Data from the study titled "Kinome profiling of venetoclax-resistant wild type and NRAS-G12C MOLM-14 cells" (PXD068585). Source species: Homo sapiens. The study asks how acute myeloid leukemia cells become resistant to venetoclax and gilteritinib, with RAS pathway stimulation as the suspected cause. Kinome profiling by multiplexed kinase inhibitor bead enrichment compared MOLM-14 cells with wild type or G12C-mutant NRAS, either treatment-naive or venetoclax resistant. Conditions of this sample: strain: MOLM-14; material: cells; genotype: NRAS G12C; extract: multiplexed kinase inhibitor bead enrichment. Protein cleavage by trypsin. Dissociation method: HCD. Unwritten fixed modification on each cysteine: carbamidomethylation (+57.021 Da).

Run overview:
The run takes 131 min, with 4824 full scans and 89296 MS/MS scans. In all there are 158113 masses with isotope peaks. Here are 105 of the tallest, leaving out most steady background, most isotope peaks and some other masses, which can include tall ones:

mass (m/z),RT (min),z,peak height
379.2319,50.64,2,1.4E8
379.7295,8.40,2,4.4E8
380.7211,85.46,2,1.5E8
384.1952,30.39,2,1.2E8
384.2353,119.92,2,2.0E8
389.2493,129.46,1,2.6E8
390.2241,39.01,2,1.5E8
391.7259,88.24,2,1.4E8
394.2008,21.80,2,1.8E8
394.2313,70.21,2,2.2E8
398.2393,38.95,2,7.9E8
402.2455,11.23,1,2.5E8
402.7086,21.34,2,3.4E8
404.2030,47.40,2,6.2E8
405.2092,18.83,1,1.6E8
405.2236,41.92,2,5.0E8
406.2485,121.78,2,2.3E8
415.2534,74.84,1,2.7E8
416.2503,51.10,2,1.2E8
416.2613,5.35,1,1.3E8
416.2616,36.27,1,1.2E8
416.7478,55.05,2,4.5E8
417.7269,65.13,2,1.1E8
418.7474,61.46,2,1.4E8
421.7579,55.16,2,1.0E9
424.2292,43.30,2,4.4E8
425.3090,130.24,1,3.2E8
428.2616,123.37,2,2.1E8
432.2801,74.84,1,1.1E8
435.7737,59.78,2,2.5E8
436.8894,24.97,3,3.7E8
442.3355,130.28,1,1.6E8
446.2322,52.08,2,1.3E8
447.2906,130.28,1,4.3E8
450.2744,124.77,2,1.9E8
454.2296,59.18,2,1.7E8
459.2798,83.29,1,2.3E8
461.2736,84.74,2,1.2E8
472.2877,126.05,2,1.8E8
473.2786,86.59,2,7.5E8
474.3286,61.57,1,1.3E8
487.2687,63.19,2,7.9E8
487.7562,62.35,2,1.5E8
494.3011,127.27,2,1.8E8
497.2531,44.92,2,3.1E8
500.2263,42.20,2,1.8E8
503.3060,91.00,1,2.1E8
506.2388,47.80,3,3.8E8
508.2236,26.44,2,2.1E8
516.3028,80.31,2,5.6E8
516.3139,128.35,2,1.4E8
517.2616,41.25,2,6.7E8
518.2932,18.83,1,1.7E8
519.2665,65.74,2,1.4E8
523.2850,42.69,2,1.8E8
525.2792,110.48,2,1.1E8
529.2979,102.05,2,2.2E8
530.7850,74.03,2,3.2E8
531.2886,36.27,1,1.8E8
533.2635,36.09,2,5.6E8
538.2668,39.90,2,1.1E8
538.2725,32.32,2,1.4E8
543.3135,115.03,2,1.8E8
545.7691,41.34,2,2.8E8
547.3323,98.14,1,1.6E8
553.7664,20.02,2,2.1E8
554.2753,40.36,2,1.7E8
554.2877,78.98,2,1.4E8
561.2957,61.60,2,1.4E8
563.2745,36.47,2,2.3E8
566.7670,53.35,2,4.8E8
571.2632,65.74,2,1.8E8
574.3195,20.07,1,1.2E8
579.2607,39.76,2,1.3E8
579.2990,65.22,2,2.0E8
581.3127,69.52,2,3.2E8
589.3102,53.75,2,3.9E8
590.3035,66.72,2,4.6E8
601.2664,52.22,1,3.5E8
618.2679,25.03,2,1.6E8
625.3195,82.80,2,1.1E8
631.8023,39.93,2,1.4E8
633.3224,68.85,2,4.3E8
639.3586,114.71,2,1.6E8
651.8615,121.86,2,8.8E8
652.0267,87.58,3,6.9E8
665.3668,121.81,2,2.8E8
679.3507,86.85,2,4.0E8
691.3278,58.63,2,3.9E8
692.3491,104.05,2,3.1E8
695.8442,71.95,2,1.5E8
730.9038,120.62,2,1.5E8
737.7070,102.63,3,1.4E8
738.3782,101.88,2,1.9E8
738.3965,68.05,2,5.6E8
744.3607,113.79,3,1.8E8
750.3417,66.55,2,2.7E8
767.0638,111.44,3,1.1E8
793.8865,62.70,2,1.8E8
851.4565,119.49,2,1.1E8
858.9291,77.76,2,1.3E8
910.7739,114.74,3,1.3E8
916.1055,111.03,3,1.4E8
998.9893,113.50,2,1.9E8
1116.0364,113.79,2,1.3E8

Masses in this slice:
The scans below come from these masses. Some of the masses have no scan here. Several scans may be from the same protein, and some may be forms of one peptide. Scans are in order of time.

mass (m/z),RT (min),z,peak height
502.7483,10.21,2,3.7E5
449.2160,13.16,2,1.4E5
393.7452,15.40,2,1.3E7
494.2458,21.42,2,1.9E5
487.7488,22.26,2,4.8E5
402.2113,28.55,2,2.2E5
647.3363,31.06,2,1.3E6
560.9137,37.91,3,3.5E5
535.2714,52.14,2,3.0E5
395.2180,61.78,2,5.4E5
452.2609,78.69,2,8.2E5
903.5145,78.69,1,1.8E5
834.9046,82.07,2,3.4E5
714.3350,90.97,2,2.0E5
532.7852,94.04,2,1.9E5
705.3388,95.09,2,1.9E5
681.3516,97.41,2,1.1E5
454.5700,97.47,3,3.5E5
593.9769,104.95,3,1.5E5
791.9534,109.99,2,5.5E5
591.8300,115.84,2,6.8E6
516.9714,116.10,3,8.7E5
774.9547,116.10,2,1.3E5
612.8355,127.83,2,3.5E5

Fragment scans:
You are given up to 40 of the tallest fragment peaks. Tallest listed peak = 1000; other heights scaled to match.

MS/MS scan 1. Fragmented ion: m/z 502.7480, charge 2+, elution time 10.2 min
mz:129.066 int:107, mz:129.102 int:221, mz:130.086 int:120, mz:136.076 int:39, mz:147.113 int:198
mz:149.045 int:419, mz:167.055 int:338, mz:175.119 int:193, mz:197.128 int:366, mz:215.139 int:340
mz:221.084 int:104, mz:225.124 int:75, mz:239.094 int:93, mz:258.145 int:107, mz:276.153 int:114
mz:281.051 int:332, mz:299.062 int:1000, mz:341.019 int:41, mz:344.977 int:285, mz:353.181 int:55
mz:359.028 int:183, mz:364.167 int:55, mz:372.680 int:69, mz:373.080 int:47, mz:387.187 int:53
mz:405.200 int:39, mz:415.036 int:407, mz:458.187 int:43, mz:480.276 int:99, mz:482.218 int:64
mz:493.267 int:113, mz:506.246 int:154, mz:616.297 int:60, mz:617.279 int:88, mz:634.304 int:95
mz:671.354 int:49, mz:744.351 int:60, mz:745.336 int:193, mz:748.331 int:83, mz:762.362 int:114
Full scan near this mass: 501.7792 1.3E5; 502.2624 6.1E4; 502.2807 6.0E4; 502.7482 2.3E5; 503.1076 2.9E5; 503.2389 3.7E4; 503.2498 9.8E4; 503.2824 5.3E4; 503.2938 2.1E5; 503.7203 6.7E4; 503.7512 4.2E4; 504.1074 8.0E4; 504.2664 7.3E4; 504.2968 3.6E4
Best candidate: EIQQTEEK, 99%
Assigned peaks: a2 (215.14) | y1-H2O (129.10) | y1 (147.11) | y6-NH3 (745.34) | y4 (506.25) | y1-NH3 (130.09) | y6 (762.36) | y2 (276.15) | y2-H2O (258.15) | y5 (634.30) | y5-NH3 (617.28) | b2-H2O (225.12) | y6-H2O++ (372.68) | y6-H2O (744.35) | y5-H2O (616.30) | b3-H2O (353.18) | y3-H2O (387.19) | y3 (405.20)

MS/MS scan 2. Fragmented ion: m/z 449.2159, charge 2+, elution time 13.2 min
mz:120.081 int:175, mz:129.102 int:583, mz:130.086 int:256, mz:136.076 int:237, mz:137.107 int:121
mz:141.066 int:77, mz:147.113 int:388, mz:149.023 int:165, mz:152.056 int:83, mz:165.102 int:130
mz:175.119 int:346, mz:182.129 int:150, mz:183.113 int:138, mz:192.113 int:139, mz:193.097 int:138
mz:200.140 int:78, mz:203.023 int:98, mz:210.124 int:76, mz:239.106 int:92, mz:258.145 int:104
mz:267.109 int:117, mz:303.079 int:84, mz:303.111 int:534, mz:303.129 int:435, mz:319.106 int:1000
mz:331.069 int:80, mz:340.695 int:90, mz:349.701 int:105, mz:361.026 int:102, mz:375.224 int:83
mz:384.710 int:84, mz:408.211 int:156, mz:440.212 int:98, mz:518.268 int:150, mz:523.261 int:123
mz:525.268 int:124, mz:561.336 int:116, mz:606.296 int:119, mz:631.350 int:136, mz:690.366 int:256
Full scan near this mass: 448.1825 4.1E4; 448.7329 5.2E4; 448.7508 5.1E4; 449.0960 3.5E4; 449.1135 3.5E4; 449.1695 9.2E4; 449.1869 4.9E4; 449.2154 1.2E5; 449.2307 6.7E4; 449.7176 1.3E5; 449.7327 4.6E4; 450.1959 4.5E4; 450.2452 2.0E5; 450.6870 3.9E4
Best candidate: QVM(+15.99)NAYR, 90%
Assigned peaks: y1 (175.12) | imm. Y (136.08) | y4 (523.26) | y5-CH4SO (606.30) | parent-H2O++ (440.21) | a2 (200.14) | b2-H2O (210.12)

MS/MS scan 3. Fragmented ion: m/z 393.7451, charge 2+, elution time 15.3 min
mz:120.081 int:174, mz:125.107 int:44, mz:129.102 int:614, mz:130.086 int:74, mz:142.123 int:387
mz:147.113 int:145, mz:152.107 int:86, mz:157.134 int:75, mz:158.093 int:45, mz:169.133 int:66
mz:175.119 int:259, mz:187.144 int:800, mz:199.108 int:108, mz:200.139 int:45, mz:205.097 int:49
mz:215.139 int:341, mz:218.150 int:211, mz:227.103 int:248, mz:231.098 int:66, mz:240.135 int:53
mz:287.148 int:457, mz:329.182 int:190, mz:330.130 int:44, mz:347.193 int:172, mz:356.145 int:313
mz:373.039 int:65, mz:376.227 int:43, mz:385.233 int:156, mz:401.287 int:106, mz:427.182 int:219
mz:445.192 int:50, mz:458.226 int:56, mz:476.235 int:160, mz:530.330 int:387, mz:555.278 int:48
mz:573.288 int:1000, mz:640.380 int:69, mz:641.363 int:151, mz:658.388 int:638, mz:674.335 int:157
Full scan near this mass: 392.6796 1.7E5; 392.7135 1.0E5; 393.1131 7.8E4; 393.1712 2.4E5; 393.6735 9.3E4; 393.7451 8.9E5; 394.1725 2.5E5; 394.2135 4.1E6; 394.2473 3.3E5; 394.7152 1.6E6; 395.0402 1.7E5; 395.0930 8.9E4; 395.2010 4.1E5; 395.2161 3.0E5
Best candidate: KAAGQALK, 40%
Assigned peaks: y7 (658.39) | y1-H2O (129.10) | parent-NH3++ (385.23) | y7-NH3 (641.36) | y1 (147.11) | y1-NH3 (130.09) | b7 (640.38) | b2 (200.14)
Probable co-eluting peptide: ITPEEAK, charge 2, m/z 394.21; its peaks: b2 (215.14) | y2 (218.15) | y3 (347.19) | y4 (476.24) | y5 (573.29) | y6 (674.34)

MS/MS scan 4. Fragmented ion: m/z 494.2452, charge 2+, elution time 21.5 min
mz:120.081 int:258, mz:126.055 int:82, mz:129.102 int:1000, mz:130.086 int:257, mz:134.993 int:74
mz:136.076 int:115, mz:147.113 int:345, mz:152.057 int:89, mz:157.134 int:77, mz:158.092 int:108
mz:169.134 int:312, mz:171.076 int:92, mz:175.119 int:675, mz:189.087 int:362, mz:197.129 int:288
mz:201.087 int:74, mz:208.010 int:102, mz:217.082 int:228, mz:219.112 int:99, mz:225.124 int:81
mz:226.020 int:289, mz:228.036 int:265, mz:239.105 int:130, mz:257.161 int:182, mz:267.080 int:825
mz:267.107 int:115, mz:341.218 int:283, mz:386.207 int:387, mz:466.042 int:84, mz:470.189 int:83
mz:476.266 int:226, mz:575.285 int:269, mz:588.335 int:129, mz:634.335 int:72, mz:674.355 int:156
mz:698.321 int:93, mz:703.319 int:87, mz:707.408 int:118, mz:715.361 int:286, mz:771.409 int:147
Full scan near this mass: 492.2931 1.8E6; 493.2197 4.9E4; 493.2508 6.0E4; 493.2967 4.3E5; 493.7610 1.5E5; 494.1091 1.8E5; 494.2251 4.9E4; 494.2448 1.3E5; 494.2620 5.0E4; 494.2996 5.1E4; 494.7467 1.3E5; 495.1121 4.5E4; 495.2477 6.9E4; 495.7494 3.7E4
Best candidate: SEPVSM(+15.99)PPK, 99%
Assigned peaks: y1-H2O (129.10) | y7++ (386.21) | a2 (189.09) | y1 (147.11) | y3 (341.22) | y5 (575.29) | y1-NH3 (130.09) | b2 (217.08) | y6 (674.36) | y7 (771.41) | y7-CH4SO (707.41)

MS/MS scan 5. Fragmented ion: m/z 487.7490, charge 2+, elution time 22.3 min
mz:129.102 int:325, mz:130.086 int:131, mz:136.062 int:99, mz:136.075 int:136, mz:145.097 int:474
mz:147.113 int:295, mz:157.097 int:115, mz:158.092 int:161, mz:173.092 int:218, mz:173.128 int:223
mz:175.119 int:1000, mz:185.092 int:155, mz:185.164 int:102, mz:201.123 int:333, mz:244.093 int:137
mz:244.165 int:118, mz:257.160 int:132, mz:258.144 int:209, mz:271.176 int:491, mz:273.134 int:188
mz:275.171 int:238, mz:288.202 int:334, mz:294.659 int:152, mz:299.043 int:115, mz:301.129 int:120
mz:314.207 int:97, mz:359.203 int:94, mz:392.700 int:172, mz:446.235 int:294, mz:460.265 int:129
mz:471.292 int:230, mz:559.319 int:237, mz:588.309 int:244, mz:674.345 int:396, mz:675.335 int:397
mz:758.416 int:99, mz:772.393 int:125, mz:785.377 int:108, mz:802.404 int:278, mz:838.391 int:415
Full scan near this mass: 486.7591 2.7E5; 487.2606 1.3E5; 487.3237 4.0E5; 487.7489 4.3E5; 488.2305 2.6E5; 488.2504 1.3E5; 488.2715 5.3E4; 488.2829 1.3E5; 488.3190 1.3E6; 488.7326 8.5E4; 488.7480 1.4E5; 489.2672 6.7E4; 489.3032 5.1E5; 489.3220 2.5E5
Best candidate: TAQDLSSPR, 99%
Assigned peaks: y1 (175.12) | a2 (145.10) | y6 (674.35) | y4 (446.24) | y7 (802.40) | y5 (559.32) | b2 (173.09) | y7-H2O++ (392.70) | y1-NH3 (158.09) | y7-NH3 (785.38) | y3 (359.20)

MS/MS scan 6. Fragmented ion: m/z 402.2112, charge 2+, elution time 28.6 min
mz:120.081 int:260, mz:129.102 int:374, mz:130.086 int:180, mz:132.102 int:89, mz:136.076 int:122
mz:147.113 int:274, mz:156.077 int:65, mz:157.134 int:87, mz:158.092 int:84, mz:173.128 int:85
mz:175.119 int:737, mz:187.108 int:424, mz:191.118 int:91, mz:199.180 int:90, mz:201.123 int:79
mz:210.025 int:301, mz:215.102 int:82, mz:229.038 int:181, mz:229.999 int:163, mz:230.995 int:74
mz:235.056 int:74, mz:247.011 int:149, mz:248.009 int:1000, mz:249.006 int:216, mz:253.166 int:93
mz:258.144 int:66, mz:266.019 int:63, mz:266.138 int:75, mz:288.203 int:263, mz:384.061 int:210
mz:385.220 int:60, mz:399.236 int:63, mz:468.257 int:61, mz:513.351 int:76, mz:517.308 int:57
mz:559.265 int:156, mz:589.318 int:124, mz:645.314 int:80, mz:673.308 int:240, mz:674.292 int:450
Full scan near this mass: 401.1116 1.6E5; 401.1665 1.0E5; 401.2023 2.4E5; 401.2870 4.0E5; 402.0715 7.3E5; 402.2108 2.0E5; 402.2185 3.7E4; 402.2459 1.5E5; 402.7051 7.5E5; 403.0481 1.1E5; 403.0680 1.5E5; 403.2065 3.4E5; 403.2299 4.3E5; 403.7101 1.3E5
Best candidate: DVAIEEK, 65%
Assigned peaks: a2 (187.11) | y1-H2O (129.10) | y1 (147.11) | y1-NH3 (130.09) | y5 (589.32) | b2 (215.10) | a3 (258.14)

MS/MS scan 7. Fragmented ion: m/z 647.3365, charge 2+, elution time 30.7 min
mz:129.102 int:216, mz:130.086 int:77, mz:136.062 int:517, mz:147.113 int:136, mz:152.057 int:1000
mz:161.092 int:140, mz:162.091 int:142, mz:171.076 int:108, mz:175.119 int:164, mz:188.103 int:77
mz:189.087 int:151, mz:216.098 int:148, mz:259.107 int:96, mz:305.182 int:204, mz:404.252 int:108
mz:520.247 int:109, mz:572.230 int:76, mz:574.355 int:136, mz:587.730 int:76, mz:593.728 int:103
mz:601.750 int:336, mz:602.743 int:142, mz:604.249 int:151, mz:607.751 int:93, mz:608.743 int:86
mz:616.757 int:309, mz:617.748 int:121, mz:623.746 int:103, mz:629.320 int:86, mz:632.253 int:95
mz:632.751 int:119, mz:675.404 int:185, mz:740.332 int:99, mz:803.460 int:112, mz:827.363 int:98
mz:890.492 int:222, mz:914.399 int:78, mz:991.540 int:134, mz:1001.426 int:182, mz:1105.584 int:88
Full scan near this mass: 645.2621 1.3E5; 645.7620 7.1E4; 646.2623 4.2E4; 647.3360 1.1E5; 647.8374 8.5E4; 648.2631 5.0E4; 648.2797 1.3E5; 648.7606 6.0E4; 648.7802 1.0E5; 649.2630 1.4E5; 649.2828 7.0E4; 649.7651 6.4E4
Best candidate: STNTSQTGLVGTK, 99%
Assigned peaks: y9 (890.49) | y1-H2O (129.10) | y3 (305.18) | y7 (675.40) | b2 (189.09) | a2 (161.09) | y1 (147.11) | y6 (574.36) | y10 (991.54) | y8 (803.46) | b2-H2O (171.08) | y4 (404.25) | y11 (1105.58) | y1-NH3 (130.09)

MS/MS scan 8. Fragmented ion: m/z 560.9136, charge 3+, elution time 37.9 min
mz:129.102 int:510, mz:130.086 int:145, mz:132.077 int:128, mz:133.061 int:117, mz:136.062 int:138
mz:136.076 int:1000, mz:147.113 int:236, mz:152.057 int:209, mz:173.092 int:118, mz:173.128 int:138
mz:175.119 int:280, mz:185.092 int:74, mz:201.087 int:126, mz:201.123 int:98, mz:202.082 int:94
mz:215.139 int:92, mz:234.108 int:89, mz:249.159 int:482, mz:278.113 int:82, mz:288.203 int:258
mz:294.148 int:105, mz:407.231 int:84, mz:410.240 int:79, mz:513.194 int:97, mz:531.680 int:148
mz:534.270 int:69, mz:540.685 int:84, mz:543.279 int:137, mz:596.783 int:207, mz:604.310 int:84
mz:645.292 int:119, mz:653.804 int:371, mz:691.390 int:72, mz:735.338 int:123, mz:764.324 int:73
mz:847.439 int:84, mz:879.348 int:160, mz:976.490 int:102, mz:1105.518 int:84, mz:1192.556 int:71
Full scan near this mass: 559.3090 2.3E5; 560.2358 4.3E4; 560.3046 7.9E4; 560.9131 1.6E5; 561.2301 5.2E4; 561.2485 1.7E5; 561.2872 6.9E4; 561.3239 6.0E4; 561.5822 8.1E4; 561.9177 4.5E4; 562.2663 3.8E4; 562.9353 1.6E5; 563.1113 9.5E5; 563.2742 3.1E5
Best candidate: unknown

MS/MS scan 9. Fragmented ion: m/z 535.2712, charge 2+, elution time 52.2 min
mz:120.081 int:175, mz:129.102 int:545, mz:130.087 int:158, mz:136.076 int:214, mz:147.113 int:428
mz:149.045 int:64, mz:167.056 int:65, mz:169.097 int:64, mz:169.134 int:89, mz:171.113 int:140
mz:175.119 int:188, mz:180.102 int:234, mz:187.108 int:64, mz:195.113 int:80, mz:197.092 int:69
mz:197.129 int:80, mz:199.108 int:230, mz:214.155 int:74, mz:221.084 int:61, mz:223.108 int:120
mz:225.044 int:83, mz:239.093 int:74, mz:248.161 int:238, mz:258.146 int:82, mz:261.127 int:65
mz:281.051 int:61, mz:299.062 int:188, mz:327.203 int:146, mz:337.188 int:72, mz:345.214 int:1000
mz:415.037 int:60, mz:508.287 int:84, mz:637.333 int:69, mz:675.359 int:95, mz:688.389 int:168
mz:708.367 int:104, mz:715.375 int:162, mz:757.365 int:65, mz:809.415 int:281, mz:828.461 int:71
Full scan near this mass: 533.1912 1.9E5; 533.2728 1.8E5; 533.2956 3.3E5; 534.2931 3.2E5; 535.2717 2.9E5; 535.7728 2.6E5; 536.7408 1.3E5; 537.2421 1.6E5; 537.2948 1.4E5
Best candidate: IM(+15.99)TAEGLYR, 99%
Assigned peaks: y7 (809.42) | imm. Y (136.08) | y1 (175.12) | y6 (708.37) | y4 (508.29) | b2-CH4SO (197.13) | y5 (637.33) | b2 (261.13)

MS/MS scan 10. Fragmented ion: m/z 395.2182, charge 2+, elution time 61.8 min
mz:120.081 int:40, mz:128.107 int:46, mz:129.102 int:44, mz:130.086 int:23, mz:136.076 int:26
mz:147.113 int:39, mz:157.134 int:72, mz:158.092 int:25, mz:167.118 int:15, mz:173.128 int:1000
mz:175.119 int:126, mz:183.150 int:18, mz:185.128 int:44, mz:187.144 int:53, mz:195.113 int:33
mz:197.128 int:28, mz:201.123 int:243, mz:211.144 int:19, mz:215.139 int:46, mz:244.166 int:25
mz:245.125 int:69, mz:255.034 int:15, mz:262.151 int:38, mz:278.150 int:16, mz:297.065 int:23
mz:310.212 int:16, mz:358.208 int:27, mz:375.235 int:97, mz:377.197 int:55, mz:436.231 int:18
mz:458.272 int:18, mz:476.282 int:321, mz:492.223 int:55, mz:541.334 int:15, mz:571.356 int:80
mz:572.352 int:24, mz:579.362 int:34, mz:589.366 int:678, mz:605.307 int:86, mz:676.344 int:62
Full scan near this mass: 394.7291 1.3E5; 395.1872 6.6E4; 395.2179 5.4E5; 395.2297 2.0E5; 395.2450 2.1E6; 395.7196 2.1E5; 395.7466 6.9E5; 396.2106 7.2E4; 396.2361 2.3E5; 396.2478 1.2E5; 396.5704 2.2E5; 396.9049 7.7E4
Best candidate: LALDAMR, 90%
Assigned peaks: y1 (175.12) | y5 (605.31) | a2 (157.13) | y6 (676.34) | y4 (492.22) | y3 (377.20) | b2 (185.13) | y1-NH3 (158.09) | b2-H2O (167.12)

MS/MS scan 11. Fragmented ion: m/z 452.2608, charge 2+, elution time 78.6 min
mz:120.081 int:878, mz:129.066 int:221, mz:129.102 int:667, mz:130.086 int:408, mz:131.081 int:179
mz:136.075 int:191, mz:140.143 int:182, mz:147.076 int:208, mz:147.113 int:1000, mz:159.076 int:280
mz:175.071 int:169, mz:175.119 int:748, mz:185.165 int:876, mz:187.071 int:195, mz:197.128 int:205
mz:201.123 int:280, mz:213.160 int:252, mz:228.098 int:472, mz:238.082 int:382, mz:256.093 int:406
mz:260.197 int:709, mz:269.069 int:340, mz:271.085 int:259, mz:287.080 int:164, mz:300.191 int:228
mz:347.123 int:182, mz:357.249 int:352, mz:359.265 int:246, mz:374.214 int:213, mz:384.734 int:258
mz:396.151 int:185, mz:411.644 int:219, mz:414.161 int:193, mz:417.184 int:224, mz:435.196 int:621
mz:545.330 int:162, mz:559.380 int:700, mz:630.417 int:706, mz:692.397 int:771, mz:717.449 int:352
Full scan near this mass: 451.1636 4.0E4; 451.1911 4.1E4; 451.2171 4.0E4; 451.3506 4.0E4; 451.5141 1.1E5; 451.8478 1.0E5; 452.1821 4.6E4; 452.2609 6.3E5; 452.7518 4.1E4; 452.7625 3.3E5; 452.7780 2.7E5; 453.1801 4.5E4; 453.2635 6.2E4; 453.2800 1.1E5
Best candidate: (+42.01)-GSSASLVLK, 85%
Assigned peaks: y1 (147.11) | y2 (260.20) | y6 (630.42) | y5 (559.38) | y1-H2O (129.10) | y1-NH3 (130.09) | b3-H2O (256.09) | y7 (717.45) | a2 (159.08) | y3 (359.27) | internal SLV (300.19) | b2 (187.07) | b5-H2O (414.16)

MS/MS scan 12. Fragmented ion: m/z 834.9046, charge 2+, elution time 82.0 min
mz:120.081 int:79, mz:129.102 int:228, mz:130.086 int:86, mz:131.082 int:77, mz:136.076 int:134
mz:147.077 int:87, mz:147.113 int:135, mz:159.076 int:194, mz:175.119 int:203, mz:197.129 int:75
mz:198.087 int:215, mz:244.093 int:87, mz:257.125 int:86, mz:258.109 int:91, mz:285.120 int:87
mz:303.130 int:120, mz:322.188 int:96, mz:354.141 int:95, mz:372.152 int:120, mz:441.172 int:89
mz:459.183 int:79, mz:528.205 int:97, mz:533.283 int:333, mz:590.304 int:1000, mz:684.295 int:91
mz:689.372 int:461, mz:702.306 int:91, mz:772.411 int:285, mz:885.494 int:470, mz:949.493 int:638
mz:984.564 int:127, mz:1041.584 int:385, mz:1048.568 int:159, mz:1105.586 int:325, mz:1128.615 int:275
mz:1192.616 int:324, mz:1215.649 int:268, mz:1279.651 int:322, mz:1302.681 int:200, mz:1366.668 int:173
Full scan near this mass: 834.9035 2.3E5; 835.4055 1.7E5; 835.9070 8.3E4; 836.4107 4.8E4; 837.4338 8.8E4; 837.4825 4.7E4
Best candidate: GTGSSSSGVLM(+15.99)VGPNFR, 99%
Assigned peaks: y5 (590.30) | y8 (949.49) | y8-CH4SO (885.49) | y6 (689.37) | y10-CH4SO (1041.58) | y4 (533.28) | y10 (1105.59) | y11 (1192.62) | y12 (1279.65) | y7-CH4SO (772.41) | y11-CH4SO (1128.62) | y12-CH4SO (1215.65) | b3-H2O (198.09) | y1 (175.12) | y13-CH4SO (1302.68) | b2 (159.08) | y13 (1366.67) | y9 (1048.57) | y9-CH4SO (984.56) | b4 (303.13) | b5-H2O (372.15) | y2 (322.19) | b9-H2O (702.31) | b4-H2O (285.12) | imm. F (120.08) | b6-H2O (459.18) | a2 (131.08)

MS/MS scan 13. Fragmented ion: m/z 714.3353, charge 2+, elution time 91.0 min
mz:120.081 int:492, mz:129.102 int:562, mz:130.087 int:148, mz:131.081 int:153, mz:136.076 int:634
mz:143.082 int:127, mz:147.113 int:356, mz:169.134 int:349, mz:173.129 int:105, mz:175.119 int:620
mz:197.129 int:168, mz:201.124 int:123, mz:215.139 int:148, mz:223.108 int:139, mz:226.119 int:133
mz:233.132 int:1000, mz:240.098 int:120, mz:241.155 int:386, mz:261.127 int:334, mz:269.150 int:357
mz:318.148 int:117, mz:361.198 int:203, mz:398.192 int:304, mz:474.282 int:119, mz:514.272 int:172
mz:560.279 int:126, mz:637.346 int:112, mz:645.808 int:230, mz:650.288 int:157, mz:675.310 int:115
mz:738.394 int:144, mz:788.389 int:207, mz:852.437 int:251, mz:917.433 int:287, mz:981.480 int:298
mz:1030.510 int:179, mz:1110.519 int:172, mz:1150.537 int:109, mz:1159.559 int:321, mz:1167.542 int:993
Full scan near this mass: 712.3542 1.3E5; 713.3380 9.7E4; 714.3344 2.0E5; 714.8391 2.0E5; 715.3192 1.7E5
Best candidate: M(+15.99)LGEENTYLWR, 99%
Assigned peaks: a2 (233.13) | y9 (1167.54) | imm. Y (136.08) | y1 (175.12) | b2 (261.13) | y7 (981.48) | y6 (852.44) | y2 (361.20) | y8 (1110.52) | b2-CH4SO (197.13) | y5 (738.39) | y3 (474.28) | b3 (318.15) | y4 (637.35)

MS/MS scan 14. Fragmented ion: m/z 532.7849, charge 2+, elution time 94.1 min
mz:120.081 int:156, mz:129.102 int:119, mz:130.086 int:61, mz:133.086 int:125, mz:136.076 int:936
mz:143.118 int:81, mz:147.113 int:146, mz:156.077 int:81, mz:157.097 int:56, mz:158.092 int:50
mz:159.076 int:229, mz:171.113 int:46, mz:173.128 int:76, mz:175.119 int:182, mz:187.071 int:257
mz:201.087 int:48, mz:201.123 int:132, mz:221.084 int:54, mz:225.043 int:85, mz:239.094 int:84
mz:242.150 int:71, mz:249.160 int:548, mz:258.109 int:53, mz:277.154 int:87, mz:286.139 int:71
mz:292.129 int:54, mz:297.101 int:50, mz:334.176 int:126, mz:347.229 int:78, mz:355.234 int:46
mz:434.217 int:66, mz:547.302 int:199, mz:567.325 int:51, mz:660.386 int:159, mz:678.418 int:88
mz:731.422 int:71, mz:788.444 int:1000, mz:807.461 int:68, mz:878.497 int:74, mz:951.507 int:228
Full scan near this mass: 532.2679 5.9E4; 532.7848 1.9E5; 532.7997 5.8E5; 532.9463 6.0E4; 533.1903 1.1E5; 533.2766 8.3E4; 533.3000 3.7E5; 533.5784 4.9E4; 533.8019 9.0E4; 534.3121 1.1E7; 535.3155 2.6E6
Best candidate: DAAEFAISIK, 99%
Assigned peaks: b2 (187.07) | a2 (159.08) | imm. F (120.08) | y1 (147.11) | y1-H2O (129.10) | y6 (678.42) | y3 (347.23) | y8 (878.50) | y7 (807.46) | y1-NH3 (130.09) | b3 (258.11)
Probable co-eluting peptide: LYGAILQMR, charge 2, m/z 532.80; its peaks: y1 (175.12) | b2 (277.15) | b3 (334.18) | y3 (434.22) | y4 (547.30) | y5 (660.39) | y6 (731.42) | y7 (788.44) | y8 (951.51)

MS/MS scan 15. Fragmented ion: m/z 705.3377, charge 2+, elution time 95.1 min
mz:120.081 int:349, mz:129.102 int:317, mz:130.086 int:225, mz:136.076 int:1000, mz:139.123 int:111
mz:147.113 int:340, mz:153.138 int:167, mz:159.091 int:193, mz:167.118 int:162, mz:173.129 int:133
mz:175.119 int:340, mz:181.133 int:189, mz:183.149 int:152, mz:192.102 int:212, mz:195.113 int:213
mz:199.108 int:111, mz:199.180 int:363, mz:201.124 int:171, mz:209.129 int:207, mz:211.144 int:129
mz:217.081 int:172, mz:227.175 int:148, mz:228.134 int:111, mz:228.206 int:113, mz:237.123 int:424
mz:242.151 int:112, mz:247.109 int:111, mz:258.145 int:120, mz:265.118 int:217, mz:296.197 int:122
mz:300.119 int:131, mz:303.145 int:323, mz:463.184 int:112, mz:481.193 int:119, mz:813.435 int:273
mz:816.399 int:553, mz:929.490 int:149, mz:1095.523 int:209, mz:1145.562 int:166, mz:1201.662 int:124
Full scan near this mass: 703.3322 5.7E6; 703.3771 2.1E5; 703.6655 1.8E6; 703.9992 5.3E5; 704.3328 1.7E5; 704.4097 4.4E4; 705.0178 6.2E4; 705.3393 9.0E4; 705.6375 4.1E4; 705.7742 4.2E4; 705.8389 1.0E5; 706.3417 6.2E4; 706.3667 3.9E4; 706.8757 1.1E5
Best candidate: YTDTLGSIQQHF, 80%
Assigned peaks: imm. Y (136.08) | y7 (816.40) | a2 (237.12) | imm. F (120.08) | y2 (303.15) | b2 (265.12) | y10 (1145.56) | y8 (929.49) | internal LGS (258.15) | b4 (481.19) | b4-H2O (463.18) | b2-H2O (247.11)

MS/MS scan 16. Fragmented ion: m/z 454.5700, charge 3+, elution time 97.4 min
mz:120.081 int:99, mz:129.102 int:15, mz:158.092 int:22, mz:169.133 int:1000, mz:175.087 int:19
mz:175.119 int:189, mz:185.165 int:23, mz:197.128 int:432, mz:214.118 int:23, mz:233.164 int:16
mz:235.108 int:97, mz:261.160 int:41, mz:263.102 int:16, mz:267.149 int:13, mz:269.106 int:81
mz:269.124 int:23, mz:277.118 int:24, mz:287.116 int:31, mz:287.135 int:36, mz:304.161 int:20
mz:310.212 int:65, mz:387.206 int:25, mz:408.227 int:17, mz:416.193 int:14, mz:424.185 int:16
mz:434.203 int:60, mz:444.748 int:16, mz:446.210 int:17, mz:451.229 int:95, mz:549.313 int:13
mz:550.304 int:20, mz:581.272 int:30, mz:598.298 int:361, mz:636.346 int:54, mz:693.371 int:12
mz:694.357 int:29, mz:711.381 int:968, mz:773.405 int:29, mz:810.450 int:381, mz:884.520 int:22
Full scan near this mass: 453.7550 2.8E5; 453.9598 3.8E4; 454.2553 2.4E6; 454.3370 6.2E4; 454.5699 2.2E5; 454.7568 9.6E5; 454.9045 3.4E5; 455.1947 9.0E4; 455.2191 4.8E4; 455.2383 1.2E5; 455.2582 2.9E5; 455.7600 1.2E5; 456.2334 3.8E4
Best candidate: DFVNLHSFQVR, 90%
Assigned peaks: y1 (175.12) | imm. F (120.08) | a2 (235.11) | y5 (636.35) | y6 (773.41) | y6++ (387.21) | y1-NH3 (158.09) | y9++ (550.30) | b2 (263.10) | y4 (549.31)

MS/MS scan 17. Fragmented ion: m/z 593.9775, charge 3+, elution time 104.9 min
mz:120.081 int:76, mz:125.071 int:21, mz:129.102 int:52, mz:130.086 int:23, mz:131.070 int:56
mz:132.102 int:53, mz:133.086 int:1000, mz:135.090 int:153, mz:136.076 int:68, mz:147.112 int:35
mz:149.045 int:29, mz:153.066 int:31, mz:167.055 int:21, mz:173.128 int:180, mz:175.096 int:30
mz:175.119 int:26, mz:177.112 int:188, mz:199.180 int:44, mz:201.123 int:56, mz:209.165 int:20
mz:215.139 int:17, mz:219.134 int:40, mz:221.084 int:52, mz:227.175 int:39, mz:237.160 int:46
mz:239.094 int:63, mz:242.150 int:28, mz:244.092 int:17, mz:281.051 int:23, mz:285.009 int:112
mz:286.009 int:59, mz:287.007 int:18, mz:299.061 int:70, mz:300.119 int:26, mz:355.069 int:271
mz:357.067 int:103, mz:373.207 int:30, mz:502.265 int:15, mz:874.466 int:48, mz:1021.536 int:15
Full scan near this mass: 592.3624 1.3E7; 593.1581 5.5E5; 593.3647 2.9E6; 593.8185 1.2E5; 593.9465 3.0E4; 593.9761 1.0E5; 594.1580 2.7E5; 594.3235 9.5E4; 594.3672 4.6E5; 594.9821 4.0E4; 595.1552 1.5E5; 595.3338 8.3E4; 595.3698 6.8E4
Best candidate: SLDTTLQFPFKEPEK, 90%
Assigned peaks: a2 (173.13) | imm. F (120.08) | b2 (201.12) | y1-H2O (129.10) | y7 (874.47) | y1 (147.11) | y3 (373.21) | y1-NH3 (130.09) | y8 (1021.54) | y8-H2O++ (502.27)

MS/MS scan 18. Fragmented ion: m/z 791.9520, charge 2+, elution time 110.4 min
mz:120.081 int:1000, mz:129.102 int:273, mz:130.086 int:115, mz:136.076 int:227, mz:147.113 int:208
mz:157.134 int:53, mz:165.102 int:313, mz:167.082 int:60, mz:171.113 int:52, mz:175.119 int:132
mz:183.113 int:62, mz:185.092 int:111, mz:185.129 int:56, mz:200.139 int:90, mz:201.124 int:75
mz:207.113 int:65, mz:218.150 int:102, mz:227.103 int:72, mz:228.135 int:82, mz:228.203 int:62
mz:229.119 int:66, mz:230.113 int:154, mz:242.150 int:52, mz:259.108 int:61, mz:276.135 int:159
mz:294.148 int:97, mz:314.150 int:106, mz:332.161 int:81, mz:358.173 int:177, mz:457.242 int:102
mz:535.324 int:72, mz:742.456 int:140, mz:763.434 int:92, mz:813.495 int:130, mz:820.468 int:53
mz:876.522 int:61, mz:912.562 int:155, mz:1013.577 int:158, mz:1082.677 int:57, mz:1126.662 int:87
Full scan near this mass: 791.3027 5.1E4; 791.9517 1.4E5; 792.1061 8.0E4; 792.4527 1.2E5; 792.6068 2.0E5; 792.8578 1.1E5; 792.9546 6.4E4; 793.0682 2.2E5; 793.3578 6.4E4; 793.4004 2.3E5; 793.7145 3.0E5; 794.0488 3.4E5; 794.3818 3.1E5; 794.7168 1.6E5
Best candidate: TQQVIHIIDFGLAK, 99%
Assigned peaks: imm. F (120.08) | y1-H2O (129.10) | y1 (147.11) | b3 (358.17) | y9 (1013.58) | b2 (230.11) | y1-NH3 (130.09) | y2 (218.15) | b4 (457.24) | y7 (763.43) | y2-H2O (200.14) | y10 (1126.66) | internal QV (228.14) | y2-NH3 (201.12) | y5 (535.32) | internal ID (229.12) | y8 (876.52) | internal LA (185.13) | b7 (820.47) | internal LA-CO (157.13) | internal GL (171.11) | internal GLA (242.15)

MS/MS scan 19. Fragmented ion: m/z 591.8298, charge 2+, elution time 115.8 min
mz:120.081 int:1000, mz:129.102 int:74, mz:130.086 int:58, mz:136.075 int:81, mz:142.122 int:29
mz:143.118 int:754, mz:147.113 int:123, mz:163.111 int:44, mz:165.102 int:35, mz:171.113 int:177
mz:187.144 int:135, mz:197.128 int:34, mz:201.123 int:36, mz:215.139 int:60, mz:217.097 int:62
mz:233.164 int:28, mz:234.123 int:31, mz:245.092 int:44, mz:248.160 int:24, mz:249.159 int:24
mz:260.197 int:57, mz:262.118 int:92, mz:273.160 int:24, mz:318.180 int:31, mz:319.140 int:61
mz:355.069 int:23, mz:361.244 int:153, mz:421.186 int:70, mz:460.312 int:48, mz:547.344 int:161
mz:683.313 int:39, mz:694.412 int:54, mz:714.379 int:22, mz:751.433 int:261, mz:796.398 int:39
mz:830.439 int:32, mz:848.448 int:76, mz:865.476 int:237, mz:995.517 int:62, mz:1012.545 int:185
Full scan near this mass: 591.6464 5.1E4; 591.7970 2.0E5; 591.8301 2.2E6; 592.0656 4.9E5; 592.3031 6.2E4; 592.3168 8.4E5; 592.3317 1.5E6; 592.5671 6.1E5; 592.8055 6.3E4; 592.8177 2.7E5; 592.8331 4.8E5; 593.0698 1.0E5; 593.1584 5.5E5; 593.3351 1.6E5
Best candidate: GIFNGFSVTLK, 99%
Assigned peaks: imm. F (120.08) | a2 (143.12) | y7 (751.43) | y8 (865.48) | y9 (1012.55) | b2 (171.11) | y5 (547.34) | y3 (361.24) | internal TL-CO (187.14) | y1 (147.11) | internal FN (262.12) | y8-NH3 (848.45) | y1-H2O (129.10) | y9-NH3 (995.52) | internal FNG (319.14) | internal TL (215.14) | y1-NH3 (130.09) | y2 (260.20) | y6 (694.41) | y4 (460.31) | internal VT (201.12) | internal TL-H2O (197.13) | internal FN-CO (234.12) | b3 (318.18)

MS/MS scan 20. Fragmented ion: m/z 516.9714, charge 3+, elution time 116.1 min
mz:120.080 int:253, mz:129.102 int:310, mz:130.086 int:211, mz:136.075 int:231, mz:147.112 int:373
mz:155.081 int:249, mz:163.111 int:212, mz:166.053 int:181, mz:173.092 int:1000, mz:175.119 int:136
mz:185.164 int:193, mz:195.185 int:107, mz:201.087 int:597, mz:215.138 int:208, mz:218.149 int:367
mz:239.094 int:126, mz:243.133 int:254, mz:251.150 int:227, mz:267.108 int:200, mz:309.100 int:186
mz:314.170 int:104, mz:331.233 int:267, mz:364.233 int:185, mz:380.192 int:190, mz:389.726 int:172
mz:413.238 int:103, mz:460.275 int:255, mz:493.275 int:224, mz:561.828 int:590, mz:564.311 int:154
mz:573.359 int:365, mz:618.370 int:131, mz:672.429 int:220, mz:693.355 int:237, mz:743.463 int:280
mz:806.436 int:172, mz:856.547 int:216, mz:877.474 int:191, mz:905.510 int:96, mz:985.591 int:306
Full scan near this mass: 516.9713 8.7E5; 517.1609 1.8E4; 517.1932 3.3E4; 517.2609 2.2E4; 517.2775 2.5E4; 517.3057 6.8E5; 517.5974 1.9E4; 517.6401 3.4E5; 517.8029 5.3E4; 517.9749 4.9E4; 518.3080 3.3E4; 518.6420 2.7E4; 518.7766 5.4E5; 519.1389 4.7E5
Best candidate: AEILHEIAVLELAK, 99%
Assigned peaks: a2 (173.09) | b2 (201.09) | y10++ (561.83) | y1 (147.11) | y2 (218.15) | y5 (573.36) | y1-H2O (129.10) | y9 (985.59) | y7 (743.46) | y3 (331.23) | y4 (460.28) | internal EI (243.13) | b6 (693.36) | internal LH (251.15) | internal EILH (493.28) | y6 (672.43) | y8 (856.55) | y1-NH3 (130.09) | internal EI-CO (215.14) | internal HE (267.11) | b8 (877.47) | internal LHE (380.19) | internal ILH (364.23) | b7 (806.44) | b5 (564.31) | y11++ (618.37) | b3 (314.17) | internal EIAV (413.24)

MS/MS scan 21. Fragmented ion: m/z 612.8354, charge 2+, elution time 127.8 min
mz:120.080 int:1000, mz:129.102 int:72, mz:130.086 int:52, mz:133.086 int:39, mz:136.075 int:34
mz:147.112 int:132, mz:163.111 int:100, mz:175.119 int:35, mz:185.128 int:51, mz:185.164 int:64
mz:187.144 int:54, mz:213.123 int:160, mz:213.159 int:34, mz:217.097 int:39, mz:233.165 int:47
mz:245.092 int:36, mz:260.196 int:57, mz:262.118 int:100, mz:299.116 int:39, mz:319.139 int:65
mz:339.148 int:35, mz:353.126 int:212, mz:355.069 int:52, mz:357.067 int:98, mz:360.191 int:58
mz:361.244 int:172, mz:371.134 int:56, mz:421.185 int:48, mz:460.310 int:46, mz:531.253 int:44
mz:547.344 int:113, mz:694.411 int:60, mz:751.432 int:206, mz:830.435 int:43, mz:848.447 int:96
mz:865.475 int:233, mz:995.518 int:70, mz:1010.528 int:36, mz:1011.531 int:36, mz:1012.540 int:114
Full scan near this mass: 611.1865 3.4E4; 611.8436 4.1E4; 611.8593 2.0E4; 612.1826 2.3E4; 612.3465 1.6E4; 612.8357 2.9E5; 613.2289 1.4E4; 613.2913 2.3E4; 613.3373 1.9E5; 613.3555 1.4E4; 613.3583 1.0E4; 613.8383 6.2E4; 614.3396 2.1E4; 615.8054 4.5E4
Relative to scan 19, the neutral mass is about 42.01 Da heavier. The peaks in common include scan 19's y2, y3, y4, y5, y6, y7, y8 and y9. Moved by the same mass: scan 19's b2 to 213.12, b3 to 360.19.
Best candidate: (+42.01)-GIFNGFSVTLK, 85%
Assigned peaks: imm. F (120.08) | y8 (865.48) | y7 (751.43) | y3 (361.24) | b2 (213.12) | y1 (147.11) | y9 (1012.54) | y5 (547.34) | internal FN (262.12) | y8-NH3 (848.45) | y1-H2O (129.10) | y9-NH3 (995.52) | internal FNG (319.14) | y6 (694.41) | b3 (360.19) | y2 (260.20) | y1-NH3 (130.09) | a2 (185.13) | y4 (460.31) | b5 (531.25)

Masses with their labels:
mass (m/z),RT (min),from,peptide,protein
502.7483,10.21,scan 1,EIQQTEEK,VAV1
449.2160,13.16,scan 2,QVM(+15.99)NAYR,NCLN
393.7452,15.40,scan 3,KAAGQALK (only a guess),-
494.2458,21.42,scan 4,SEPVSM(+15.99)PPK,VAV1
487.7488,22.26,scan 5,TAQDLSSPR,DDX20
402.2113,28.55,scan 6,DVAIEEK (uncertain),"SPAG5, if the peptide is right"
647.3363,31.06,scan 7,STNTSQTGLVGTK,SPAG5
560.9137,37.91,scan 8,unassigned,-
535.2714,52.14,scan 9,IM(+15.99)TAEGLYR,VAV1
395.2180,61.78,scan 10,LALDAMR,VAV1
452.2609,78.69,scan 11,(+42.01)-GSSASLVLK,SLC25A3
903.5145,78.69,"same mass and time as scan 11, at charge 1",(+42.01)-GSSASLVLK,SLC25A3
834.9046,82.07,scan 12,GTGSSSSGVLM(+15.99)VGPNFR,CSNK1G3
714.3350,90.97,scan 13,M(+15.99)LGEENTYLWR,SLC25A3
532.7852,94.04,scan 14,DAAEFAISIK,VAV1
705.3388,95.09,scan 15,YTDTLGSIQQHF (uncertain),"VAV1, if the peptide is right"
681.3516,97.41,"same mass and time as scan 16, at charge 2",DFVNLHSFQVR,VAV1
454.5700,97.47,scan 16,DFVNLHSFQVR,VAV1
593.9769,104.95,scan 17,SLDTTLQFPFKEPEK,VAV1
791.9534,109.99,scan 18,TQQVIHIIDFGLAK,CSNK1G3
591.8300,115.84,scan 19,GIFNGFSVTLK,SLC25A3
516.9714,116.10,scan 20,AEILHEIAVLELAK,STK17B
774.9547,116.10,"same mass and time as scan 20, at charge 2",AEILHEIAVLELAK,STK17B
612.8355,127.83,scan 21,(+42.01)-GIFNGFSVTLK,SLC25A3

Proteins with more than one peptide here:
- Scans 1, 4, 9, 10, 14, 16 and 17: 7 peptides of Proto-oncogene vav (VAV1, P15498). These scans cover residues 180-188, 201-208, 358-364, 445-455, 701-710, 720-728 and 756-770 of its 845 residues. Scan 15 may belong here too.
- Scans 11, 13, 19 and 21: 3 peptides of Solute carrier family 25 member 3 (SLC25A3, Q00325). These scans cover residues 102-112, 151-161 and 296-304 of its 362 residues.
- Scans 12 and 18: 2 peptides of Casein kinase I isoform gamma-3 (CSNK1G3, Q9Y6M4). These scans cover residues 28-44 and 177-190 of its 447 residues.